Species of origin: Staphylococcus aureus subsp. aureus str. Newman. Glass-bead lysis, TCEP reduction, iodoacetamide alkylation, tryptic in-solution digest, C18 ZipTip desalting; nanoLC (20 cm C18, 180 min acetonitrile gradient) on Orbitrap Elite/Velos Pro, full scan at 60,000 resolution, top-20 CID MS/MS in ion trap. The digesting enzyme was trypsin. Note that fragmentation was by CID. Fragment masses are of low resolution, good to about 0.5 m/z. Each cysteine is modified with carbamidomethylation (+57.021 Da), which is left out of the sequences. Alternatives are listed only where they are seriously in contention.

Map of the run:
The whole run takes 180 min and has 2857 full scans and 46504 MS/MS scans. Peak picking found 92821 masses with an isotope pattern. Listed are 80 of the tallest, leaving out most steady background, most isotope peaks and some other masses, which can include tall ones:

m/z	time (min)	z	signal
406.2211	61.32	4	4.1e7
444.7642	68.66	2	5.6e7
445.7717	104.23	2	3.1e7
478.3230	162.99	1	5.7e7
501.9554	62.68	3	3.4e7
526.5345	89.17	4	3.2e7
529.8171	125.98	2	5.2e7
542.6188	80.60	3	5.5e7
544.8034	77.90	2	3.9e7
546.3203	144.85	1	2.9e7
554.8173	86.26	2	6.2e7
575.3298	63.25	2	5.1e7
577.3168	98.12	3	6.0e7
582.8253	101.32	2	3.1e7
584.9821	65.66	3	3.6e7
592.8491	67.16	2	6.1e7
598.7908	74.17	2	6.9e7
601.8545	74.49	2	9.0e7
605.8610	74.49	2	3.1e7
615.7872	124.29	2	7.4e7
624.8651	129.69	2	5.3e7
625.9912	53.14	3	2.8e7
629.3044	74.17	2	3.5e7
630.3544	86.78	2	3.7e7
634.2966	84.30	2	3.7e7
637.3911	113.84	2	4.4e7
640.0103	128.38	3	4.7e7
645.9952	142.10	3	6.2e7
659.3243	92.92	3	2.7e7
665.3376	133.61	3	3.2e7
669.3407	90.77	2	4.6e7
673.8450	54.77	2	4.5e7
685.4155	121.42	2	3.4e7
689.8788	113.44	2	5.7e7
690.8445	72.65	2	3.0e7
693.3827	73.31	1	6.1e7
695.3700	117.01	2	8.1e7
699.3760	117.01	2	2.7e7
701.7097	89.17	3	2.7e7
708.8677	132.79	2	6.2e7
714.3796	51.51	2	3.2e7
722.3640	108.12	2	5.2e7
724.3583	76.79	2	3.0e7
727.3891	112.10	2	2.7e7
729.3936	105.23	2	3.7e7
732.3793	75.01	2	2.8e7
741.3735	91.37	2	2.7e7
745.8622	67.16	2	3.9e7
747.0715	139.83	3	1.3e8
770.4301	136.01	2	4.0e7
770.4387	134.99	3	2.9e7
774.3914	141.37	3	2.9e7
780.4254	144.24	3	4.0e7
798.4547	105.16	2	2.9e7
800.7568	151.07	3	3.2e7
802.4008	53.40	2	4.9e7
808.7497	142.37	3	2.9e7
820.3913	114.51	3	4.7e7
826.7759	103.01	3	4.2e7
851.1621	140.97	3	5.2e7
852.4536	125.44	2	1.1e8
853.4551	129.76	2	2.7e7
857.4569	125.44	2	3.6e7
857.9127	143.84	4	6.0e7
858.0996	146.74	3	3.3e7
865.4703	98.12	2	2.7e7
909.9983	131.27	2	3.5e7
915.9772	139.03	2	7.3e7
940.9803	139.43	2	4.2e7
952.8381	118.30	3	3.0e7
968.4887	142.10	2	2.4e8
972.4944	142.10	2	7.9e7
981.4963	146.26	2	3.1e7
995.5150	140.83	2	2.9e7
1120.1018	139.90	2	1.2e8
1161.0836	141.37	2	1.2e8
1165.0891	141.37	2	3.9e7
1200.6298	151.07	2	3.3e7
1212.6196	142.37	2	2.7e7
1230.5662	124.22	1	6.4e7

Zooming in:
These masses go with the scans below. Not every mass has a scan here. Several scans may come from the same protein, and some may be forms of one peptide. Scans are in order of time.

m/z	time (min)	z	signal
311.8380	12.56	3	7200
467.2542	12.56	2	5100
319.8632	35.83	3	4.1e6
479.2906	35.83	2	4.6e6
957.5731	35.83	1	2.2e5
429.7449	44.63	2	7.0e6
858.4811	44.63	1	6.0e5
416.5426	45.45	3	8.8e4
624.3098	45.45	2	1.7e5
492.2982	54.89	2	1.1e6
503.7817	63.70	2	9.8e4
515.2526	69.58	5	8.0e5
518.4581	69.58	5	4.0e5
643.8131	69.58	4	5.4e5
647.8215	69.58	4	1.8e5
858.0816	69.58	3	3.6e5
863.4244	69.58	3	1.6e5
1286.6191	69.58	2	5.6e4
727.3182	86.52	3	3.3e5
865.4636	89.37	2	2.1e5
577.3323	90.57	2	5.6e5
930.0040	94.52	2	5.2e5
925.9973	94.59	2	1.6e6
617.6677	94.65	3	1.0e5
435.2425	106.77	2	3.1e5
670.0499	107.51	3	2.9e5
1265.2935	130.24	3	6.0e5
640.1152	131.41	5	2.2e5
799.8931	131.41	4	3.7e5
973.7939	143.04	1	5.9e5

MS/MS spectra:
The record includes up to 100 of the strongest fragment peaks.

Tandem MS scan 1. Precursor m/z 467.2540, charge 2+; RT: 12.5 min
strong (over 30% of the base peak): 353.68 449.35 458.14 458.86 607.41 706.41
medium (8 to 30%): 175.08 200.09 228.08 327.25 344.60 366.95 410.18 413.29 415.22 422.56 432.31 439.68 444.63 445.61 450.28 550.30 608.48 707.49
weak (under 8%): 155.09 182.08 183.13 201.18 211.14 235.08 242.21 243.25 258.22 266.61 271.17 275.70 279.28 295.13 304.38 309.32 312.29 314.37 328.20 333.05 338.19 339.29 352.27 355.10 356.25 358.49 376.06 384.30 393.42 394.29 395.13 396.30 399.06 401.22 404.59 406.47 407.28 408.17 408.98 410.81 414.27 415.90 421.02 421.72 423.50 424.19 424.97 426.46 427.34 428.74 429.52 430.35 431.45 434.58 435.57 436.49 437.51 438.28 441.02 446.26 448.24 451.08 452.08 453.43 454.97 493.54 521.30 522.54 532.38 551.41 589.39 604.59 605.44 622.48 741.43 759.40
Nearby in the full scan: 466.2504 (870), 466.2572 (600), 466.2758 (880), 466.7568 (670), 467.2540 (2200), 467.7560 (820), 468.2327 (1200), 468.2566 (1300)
Best candidate: NLVGHTHR
Conf.: secure
Source protein: Peptidase M20 domain-containing protein 2 (NWMN_2037, A0A0H3KI11)
Peak labels: 175.08: y1 +R; 312.29: y2 +H; 413.29: y3 +T; 550.30: y4 +H; 607.41: y5 +G; 706.41: y6 +V; 353.68: y6^2+; 410.18: y7^2+ +L; 228.08: b2 +NL; 327.25: b3 +V; 384.30: b4 +G; 521.30: b5 +H; 759.40: b7 +TH; 211.14: b2-17; 309.32: b3-18; 741.43: b7-18; 200.09: a2; 458.14: precursor-18^2+; 414.27: y3 13C; 551.41: y4 13C; 608.48: y5 13C; 707.49: y6 13C

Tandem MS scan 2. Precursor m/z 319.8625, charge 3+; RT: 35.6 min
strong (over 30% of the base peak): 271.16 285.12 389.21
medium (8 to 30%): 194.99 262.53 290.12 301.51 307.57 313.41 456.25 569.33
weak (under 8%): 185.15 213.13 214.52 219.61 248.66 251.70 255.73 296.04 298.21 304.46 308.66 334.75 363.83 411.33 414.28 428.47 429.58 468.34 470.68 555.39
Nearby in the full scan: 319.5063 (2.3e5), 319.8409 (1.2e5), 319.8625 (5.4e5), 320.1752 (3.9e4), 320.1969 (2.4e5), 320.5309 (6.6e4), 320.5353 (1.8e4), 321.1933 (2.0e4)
Best candidate: VKDIIVDR
Conf.: secure
Source protein: Acyl carrier protein (acpP, A6QGD2)
Peak labels: 290.12: y2 +DR; 389.21: y3 +V; 194.99: y3^2+; 251.70: y4^2+ +I; 456.25: b4; 569.33: b5 +I; 285.12: b5^2+; 334.75: b6^2+ +V

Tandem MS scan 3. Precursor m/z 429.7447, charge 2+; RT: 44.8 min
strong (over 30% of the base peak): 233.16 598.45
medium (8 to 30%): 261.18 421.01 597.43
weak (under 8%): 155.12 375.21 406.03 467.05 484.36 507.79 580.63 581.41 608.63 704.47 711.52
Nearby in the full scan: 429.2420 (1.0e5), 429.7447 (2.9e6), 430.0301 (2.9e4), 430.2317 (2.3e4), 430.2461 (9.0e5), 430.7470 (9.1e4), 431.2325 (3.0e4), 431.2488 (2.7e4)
Best candidate: FINSLEK[+8.0142]
Conf.: secure
Source protein: Acyl carrier protein (acpP, A6QGD2)
Peak labels: 155.12: y1 +K[+8.0142]; 484.36: y4 +SLE; 598.45: y5 +N; 711.52: y6 +I; 261.18: b2 +FI; 375.21: b3 +N; 704.47: b6 +SLE; 581.41: y5-17; 233.16: a2; 421.01: precursor-18^2+

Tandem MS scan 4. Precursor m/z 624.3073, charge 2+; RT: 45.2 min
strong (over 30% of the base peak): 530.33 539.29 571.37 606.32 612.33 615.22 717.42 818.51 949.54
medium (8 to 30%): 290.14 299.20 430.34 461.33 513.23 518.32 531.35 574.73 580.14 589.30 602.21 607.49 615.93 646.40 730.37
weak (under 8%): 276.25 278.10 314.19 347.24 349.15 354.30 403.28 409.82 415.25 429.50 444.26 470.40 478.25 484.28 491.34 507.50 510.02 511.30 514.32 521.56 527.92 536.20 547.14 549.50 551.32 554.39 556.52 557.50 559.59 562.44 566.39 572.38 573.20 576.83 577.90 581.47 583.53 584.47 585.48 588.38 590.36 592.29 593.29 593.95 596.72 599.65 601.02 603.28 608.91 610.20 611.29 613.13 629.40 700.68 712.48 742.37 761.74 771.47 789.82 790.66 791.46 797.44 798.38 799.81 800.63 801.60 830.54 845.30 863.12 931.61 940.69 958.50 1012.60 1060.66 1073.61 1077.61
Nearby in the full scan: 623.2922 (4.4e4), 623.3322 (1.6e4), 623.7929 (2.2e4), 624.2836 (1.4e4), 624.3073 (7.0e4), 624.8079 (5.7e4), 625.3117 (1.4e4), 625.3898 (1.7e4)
Best candidate: VAQMTAQDIDR
Conf.: secure
Source protein: DNA-3-methyladenine glycosidase (NWMN_1559, A0A0H3K8Z2)
Peak labels: 290.14: y2 +DR; 403.28: y3 +I; 518.32: y4 +D; 646.40: y5 +Q; 717.42: y6 +A; 818.51: y7 +T; 949.54: y8 +M; 1077.61: y9 +Q; 539.29: y9^2+; 574.73: y10^2+ +A; 299.20: b3 +VAQ; 430.34: b4 +M; 531.35: b5 +T; 602.21: b6 +A; 730.37: b7 +Q; 958.50: b9 +DI; 1073.61: b10 +D; 530.33: y9-18^2+; 513.23: b5-18; 712.48: b7-18; 615.22: precursor-18^2+; 603.28: b6 13C

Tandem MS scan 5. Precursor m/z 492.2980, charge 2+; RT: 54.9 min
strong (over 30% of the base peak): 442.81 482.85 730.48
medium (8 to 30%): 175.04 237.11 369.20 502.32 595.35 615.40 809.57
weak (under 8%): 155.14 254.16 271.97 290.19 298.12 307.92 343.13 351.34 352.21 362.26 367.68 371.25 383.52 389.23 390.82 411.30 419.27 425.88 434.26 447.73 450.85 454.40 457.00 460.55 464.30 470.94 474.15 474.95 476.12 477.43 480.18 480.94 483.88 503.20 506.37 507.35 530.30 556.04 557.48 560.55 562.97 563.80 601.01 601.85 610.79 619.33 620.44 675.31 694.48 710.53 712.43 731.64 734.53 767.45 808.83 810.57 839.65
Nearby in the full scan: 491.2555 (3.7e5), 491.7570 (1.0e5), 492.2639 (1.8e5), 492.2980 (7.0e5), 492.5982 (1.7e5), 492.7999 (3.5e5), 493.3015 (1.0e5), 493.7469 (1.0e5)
Best candidate: [+26.0157]-VKDIIVDR
Conf.: outside chance
Source protein: Acyl carrier protein (acpP, A6QGD2), if the peptide is right
Peak labels: 175.04: y1 +R; 389.23: y3 +VD; 502.32: y4 +I; 615.40: y5 +I; 730.48: y6 +D; 254.16: b2 +[+26.0157]-VK; 369.20: b3 +D; 595.35: b5 +II; 694.48: b6 +V; 809.57: b7 +D; 712.43: y6-18; 237.11: b2-17; 482.85: precursor-18^2+; 503.20: y4 13C; 731.64: y6 13C; 810.57: b7 13C

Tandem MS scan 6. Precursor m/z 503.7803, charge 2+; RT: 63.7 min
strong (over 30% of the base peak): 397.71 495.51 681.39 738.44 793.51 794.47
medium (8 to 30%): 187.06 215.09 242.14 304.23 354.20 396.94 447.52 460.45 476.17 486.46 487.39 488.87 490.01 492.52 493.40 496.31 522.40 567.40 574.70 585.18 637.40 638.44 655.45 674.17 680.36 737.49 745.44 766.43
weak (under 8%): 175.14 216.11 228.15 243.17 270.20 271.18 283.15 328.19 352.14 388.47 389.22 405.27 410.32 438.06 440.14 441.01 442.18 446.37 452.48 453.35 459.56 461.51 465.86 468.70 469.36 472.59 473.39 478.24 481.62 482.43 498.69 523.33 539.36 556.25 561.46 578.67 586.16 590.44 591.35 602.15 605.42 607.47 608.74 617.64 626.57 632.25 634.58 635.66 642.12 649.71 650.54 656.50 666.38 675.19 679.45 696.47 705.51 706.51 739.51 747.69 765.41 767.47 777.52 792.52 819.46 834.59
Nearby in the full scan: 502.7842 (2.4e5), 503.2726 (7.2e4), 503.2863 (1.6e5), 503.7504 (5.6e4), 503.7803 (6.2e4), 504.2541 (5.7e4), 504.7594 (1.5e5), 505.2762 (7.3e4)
Best candidate: none found

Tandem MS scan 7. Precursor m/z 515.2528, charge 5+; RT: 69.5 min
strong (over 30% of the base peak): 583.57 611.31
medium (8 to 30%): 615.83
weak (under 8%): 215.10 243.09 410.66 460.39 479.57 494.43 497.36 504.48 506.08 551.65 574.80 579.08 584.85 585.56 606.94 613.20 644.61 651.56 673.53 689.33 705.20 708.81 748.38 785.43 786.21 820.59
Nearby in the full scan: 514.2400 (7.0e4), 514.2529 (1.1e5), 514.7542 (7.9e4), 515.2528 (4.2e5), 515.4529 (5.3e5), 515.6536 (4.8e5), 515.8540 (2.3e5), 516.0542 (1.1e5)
Best candidate: LEGAHLDYEKENSEHFNVEIAK
Conf.: probable
Source protein: DNA-directed RNA polymerase subunit epsilon (rpoY, Q931U1)
Peak labels: 613.20: y15^3+; 651.56: y16^3+ +D; 689.33: y17^3+ +L; 243.09: b2 +LE; 215.10: a2

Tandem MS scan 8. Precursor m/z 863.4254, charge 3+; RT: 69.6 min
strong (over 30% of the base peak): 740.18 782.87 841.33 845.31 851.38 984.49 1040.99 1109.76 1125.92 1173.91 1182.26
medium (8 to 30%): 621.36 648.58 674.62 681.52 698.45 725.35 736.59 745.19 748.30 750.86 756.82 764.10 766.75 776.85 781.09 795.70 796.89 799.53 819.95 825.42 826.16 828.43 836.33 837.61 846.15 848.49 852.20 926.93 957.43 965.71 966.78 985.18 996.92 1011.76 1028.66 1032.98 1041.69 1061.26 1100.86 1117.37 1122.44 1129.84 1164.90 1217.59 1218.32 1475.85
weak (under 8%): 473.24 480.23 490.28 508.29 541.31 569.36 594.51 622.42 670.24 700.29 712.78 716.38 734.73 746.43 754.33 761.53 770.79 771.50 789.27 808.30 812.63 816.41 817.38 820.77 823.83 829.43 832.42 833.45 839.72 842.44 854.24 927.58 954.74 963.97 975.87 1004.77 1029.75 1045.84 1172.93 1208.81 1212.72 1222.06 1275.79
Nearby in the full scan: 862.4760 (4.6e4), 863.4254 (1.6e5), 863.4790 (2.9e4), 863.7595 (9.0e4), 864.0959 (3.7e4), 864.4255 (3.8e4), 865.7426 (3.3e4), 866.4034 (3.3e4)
Best candidate: LEGAHLDYEK[+8.0142]ENSEHFNVEIAK[+8.0142]
Conf.: secure
Source protein: DNA-directed RNA polymerase subunit epsilon (rpoY, Q931U1)
Peak labels: 681.52: y6; 828.43: y7 +F; 965.71: y8 +H; 648.58: y11^2+ +NSE; 712.78: y12^2+ +E; 781.09: y13^2+ +K[+8.0142]; 845.31: y14^2+ +E; 926.93: y15^2+ +Y; 984.49: y16^2+ +D; 1040.99: y17^2+ +L; 1109.76: y18^2+ +H; 740.18: y18^3+; 1173.91: y20^2+ +GA; 782.87: y20^3+; 508.29: b5; 621.36: b6 +L; 1028.66: b9 +DYE; 748.30: b13^2+; 1011.76: b17^2+; 1061.26: b18^2+ +V; 1125.92: b19^2+ +E; 750.86: b19^3+; 1182.26: b20^2+ +I; 1217.59: b21^2+ +A; 490.28: b5-18; 622.42: b6 13C; 829.43: y7 13C; 1029.75: b9 13C

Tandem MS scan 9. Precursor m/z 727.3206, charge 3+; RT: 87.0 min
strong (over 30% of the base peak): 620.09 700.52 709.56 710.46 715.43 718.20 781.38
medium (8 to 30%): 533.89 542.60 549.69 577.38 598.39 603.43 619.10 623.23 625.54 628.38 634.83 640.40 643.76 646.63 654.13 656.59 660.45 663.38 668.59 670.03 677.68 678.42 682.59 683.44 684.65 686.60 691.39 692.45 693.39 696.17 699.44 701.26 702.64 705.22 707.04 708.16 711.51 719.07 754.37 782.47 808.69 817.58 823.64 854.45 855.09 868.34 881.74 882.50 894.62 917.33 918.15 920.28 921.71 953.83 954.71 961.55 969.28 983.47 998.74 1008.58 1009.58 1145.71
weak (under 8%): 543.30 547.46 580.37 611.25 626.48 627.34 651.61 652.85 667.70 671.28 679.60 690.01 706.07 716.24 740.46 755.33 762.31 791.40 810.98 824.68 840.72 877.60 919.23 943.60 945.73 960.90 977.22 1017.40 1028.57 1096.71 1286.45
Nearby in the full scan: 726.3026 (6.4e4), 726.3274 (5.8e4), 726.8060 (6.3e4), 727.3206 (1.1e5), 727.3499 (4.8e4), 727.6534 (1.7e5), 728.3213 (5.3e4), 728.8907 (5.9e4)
Best candidate: HWADDDQDTSDLAYEASLK
Conf.: secure
Source protein: Beta-ketoacyl-[acyl-carrier-protein] synthase III (fabH, A6QFJ3)
Peak labels: 547.46: y5; 781.38: y7 +AY; 894.62: y8 +L; 1009.58: y9 +D; 1096.71: y10 +S; 740.46: b6; 868.34: b7 +Q; 983.47: b8 +D; 1286.45: b11 +TSD; 643.76: b11^2+; 700.52: b12^2+ +L; 817.58: b14^2+ +AY; 960.90: b17^2+ +EAS; 877.60: y8-17; 782.47: y7 13C

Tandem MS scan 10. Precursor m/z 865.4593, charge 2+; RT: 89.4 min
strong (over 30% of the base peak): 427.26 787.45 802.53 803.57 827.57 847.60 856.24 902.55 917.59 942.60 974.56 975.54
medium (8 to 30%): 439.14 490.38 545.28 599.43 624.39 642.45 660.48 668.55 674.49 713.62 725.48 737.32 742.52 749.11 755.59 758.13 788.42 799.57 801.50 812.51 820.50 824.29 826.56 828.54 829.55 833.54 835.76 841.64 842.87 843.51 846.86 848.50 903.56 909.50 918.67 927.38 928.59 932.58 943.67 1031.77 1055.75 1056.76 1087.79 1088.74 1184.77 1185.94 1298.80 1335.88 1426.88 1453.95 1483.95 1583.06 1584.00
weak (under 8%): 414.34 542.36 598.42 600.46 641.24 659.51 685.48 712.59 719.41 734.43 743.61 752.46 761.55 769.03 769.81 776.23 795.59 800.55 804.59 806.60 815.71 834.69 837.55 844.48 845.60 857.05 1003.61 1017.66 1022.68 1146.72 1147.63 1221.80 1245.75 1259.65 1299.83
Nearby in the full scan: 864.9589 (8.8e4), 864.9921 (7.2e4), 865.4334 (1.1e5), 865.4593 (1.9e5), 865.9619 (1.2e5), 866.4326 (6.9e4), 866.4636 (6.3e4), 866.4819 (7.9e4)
Best candidate: TILRDIDDLENQGVK isolated at M+1
Conf.: secure
Source protein: DeoR family regulatory protein (NWMN_2213, A0A0H3KA23)
Peak labels: 545.28: y5; 674.49: y6 +E; 787.45: y7 +L; 902.55: y8 +D; 1017.66: y9 +D; 1245.75: y11 +DI; 758.13: y13^2+ +LR; 599.43: b5; 712.59: b6 +I; 827.57: b7 +D; 942.60: b8 +D; 1055.75: b9 +L; 1184.77: b10 +E; 1298.80: b11 +N; 1426.88: b12 +Q; 1483.95: b13 +G; 742.52: b13^2+; 799.57: a7; 856.24: precursor-18^2+; 600.46: b5 13C; 788.42: y7 13C; 828.54: b7 13C; 903.56: y8 13C; 943.67: b8 13C; 1056.76: b9 13C; 1185.94: b10 13C; 1299.83: b11 13C

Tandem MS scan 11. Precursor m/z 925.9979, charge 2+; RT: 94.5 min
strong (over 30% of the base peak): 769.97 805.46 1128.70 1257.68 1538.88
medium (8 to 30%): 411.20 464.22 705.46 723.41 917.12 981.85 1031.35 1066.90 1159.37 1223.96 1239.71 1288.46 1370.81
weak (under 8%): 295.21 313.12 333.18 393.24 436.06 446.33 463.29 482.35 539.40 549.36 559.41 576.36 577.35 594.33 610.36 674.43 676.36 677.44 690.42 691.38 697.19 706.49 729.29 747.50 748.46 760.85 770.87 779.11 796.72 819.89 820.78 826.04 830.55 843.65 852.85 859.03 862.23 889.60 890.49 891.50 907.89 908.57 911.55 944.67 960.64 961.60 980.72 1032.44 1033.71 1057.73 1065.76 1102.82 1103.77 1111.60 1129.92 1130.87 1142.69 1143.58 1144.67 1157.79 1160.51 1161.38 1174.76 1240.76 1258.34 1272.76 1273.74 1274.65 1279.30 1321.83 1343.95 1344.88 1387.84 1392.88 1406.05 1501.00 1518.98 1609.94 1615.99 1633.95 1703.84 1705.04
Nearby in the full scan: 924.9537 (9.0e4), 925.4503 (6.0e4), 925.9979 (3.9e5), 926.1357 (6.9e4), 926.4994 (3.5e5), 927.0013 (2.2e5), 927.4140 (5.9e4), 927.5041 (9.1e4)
Best candidate: QIAPAIEPSNGVDIIDAK
Conf.: secure
Source protein: Dihydroorotase (pyrC, P65905)
Peak labels: 333.18: y3 +DAK; 446.33: y4 +I; 559.41: y5 +I; 674.43: y6 +D; 830.55: y8 +GV; 944.67: y9 +N; 1128.70: y11 +PS; 1257.68: y12 +E; 1370.81: y13 +I; 1538.88: y15 +PA; 769.97: y15^2+; 1609.94: y16 +A; 805.46: y16^2+; 313.12: b3 +QIA; 594.33: b6 +PAI; 723.41: b7 +E; 1518.98: b15; 1633.95: b16 +D; 1239.71: y12-18; 393.24: b4-17; 576.36: b6-18; 577.35: b6-17; 705.46: b7-18; 889.60: b9-18; 1387.84: b14-18; 1615.99: b16-18; 464.22: b5-17 or y9-18^2+; 917.12: precursor-18^2+

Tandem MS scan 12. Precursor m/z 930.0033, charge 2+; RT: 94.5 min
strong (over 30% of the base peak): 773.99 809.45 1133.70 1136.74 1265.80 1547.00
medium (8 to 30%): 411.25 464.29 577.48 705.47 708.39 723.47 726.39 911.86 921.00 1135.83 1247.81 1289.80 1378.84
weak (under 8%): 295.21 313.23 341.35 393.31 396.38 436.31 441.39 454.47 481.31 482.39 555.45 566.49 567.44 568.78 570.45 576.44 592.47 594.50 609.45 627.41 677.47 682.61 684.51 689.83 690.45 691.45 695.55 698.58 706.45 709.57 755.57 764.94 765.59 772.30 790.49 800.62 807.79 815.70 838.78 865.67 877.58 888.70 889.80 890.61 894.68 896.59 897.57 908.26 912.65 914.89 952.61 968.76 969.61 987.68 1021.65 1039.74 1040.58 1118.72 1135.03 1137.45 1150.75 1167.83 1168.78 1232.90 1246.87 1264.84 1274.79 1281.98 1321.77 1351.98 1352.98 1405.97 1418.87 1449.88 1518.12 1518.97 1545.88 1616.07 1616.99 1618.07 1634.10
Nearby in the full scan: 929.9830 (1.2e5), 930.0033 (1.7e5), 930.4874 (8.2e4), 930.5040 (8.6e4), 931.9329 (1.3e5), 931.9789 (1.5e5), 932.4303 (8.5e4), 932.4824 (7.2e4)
Relative to scan 11, this peptide measures about 8.01 Da heavier. Recurring here: scan 11's b3, b6, b7, b15 and b16. Shifted by that mass: that scan's y3 to 341.35, y4 to 454.47, y5 to 567.44, y6 to 682.61, y9 to 952.61.
Best candidate: QIAPAIEPSNGVDIIDAK[+8.0142]
Conf.: secure
Source protein: Dihydroorotase (pyrC, P65905)
Peak labels: 341.35: y3 +DAK[+8.0142]; 454.47: y4 +I; 567.44: y5 +I; 682.61: y6 +D; 952.61: y9 +NGV; 1039.74: y10 +S; 1136.74: y11 +P; 1265.80: y12 +E; 1378.84: y13 +I; 1547.00: y15 +PA; 773.99: y15^2+; 1618.07: y16 +A; 809.45: y16^2+; 313.23: b3 +QIA; 594.50: b6 +PAI; 723.47: b7 +E; 1405.97: b14; 1518.97: b15 +I; 1634.10: b16 +D; 436.31: y4-18; 1118.72: y11-18; 1247.81: y12-18; 393.31: b4-17; 464.29: b5-17; 576.44: b6-18; 577.48: b6-17; 705.47: b7-18; 1274.79: b13-18; 566.49: a6; 695.55: a7; 921.00: precursor-18^2+; 1040.58: y10 13C

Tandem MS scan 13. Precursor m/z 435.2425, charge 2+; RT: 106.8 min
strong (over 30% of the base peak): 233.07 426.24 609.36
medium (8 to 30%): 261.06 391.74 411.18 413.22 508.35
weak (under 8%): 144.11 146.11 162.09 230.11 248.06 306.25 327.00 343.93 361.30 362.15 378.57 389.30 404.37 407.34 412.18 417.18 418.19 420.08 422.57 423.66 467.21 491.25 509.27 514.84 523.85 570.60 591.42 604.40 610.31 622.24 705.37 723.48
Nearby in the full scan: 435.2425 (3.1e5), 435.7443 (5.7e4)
Best candidate: [+26.0157]-SFTFITK
Conf.: favoured
Source protein: Large ribosomal subunit protein uL11 (rplK, P0A0F1), if the peptide is right
Peak labels: 248.06: y2 +TK; 361.30: y3 +I; 508.35: y4 +F; 609.36: y5 +T; 378.57: y6^2+ +F; 261.06: b2 +[+26.0157]-SF; 362.15: b3 +T; 622.24: b5 +FI; 233.07: a2; 426.24: precursor-18^2+; 610.31: y5 13C

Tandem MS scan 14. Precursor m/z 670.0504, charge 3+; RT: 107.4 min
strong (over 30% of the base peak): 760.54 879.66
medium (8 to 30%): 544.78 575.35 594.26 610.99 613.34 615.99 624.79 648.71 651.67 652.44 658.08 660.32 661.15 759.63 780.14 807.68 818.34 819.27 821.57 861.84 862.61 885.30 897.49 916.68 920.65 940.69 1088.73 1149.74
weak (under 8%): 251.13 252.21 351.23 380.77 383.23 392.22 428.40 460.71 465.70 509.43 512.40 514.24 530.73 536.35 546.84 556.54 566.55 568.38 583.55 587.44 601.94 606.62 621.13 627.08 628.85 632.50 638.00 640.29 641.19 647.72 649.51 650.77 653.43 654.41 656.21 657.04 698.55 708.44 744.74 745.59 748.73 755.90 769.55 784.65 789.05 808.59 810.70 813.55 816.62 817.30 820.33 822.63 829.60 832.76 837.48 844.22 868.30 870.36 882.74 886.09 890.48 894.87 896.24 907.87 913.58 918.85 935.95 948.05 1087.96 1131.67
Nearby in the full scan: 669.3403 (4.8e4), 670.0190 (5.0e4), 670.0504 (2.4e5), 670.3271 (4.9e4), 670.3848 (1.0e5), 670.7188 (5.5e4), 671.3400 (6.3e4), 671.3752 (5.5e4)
Best candidate: no peptide assigned

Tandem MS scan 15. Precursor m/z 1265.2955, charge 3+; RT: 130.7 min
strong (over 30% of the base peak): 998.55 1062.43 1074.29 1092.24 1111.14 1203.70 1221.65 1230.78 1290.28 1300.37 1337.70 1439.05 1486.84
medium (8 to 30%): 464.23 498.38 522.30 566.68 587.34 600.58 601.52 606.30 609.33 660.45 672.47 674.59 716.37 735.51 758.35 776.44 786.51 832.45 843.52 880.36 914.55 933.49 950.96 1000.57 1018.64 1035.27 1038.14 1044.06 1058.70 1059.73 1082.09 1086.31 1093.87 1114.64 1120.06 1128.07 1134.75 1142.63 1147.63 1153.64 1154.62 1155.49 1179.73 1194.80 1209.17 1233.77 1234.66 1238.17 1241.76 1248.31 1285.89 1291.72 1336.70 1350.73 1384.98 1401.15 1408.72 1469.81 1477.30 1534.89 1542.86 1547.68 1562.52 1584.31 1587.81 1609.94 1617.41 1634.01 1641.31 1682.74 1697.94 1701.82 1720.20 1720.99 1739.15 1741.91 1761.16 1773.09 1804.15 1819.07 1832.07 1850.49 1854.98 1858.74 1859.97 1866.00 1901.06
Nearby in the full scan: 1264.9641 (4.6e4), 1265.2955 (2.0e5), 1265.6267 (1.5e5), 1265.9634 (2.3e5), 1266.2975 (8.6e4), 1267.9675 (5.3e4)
Best candidate: unidentified

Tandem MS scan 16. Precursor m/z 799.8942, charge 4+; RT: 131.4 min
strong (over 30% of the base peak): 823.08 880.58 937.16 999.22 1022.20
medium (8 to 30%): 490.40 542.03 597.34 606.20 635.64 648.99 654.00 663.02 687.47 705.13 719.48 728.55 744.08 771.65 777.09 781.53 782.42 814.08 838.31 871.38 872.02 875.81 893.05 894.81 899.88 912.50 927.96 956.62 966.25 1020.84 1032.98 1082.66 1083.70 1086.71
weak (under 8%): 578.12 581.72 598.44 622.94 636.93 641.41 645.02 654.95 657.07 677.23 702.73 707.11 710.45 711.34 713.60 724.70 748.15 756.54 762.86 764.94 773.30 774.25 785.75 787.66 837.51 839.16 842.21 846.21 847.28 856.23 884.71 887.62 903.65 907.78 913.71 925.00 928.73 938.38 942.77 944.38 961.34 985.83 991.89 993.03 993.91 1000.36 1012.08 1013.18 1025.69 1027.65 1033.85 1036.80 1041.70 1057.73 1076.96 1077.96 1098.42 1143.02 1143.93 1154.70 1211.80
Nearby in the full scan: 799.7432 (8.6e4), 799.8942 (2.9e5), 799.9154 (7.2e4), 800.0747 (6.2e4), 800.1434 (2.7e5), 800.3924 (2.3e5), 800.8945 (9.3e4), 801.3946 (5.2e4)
Best candidate: STEDR[+10.0083]EALLEGLLDGTIDCIATDHAPHAR[+10.0083]
Conf.: secure
Source protein: Dihydroorotase (pyrC, P65905)
Peak labels: 490.40: y4; 687.47: y12^2+; 744.08: y13^2+ +I; 823.08: y15^2+ +GT; 880.58: y16^2+ +D; 937.16: y17^2+ +L; 1022.20: y19^2+ +GL; 1086.71: y20^2+ +E; 1154.70: b10; 606.20: b11^2+ +G; 719.48: b13^2+ +LL; 777.09: b14^2+ +D; 663.02: b12^2+ or y18^3+; 912.50: b8 or b17^2+

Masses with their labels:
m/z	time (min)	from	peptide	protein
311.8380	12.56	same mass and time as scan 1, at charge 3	NLVGHTHR	Peptidase M20 domain-containing protein 2 (A0A0H3KI11)
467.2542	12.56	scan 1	NLVGHTHR	Peptidase M20 domain-containing protein 2 (A0A0H3KI11)
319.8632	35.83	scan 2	VKDIIVDR	acpP
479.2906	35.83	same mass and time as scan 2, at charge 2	VKDIIVDR	acpP
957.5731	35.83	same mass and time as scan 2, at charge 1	VKDIIVDR	acpP
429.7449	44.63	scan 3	FINSLEK[+8.0142]	acpP
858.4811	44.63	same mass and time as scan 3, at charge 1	FINSLEK[+8.0142]	acpP
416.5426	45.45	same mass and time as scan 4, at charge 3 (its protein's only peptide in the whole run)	VAQMTAQDIDR	DNA-3-methyladenine glycosidase (A0A0H3K8Z2) (rests on one peptide)
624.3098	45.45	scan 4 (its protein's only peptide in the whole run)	VAQMTAQDIDR	DNA-3-methyladenine glycosidase (A0A0H3K8Z2) (rests on one peptide)
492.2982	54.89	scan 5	[+26.0157]-VKDIIVDR (only a guess)	acpP, if the peptide is right
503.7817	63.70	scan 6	unlabelled	-
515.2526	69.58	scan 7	LEGAHLDYEKENSEHFNVEIAK	rpoY
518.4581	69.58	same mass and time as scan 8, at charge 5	LEGAHLDYEK[+8.0142]ENSEHFNVEIAK[+8.0142]	rpoY
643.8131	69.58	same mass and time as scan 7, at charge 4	LEGAHLDYEKENSEHFNVEIAK	rpoY
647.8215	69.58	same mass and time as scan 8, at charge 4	LEGAHLDYEK[+8.0142]ENSEHFNVEIAK[+8.0142]	rpoY
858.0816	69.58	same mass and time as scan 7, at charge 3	LEGAHLDYEKENSEHFNVEIAK	rpoY
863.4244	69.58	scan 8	LEGAHLDYEK[+8.0142]ENSEHFNVEIAK[+8.0142]	rpoY
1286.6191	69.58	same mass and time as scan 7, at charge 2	LEGAHLDYEKENSEHFNVEIAK	rpoY
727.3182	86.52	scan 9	HWADDDQDTSDLAYEASLK	fabH
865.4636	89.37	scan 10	TILRDIDDLENQGVK isolated at M+1	DeoR family regulatory protein (A0A0H3KA23)
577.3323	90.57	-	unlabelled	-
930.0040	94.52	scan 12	QIAPAIEPSNGVDIIDAK[+8.0142]	pyrC
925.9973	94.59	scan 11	QIAPAIEPSNGVDIIDAK	pyrC
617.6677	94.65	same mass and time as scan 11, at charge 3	QIAPAIEPSNGVDIIDAK	pyrC
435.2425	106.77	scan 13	[+26.0157]-SFTFITK (uncertain)	rplK, if the peptide is right
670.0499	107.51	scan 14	unlabelled	-
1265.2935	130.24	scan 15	unlabelled	-
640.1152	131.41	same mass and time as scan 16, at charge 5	STEDR[+10.0083]EALLEGLLDGTIDCIATDHAPHAR[+10.0083]	pyrC
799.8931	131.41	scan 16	STEDR[+10.0083]EALLEGLLDGTIDCIATDHAPHAR[+10.0083]	pyrC
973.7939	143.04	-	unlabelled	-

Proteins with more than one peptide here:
- Scans 2 and 3: 2 peptides of Acyl carrier protein (acpP, A6QGD2). These scans cover residues 7-14 and 71-77 of its 77 residues. Scan 5 may belong here too.
- Scans 11, 12 and 16: 2 peptides of Dihydroorotase (pyrC, P65905). These scans cover residues 29-46 and 281-309 of its 424 residues.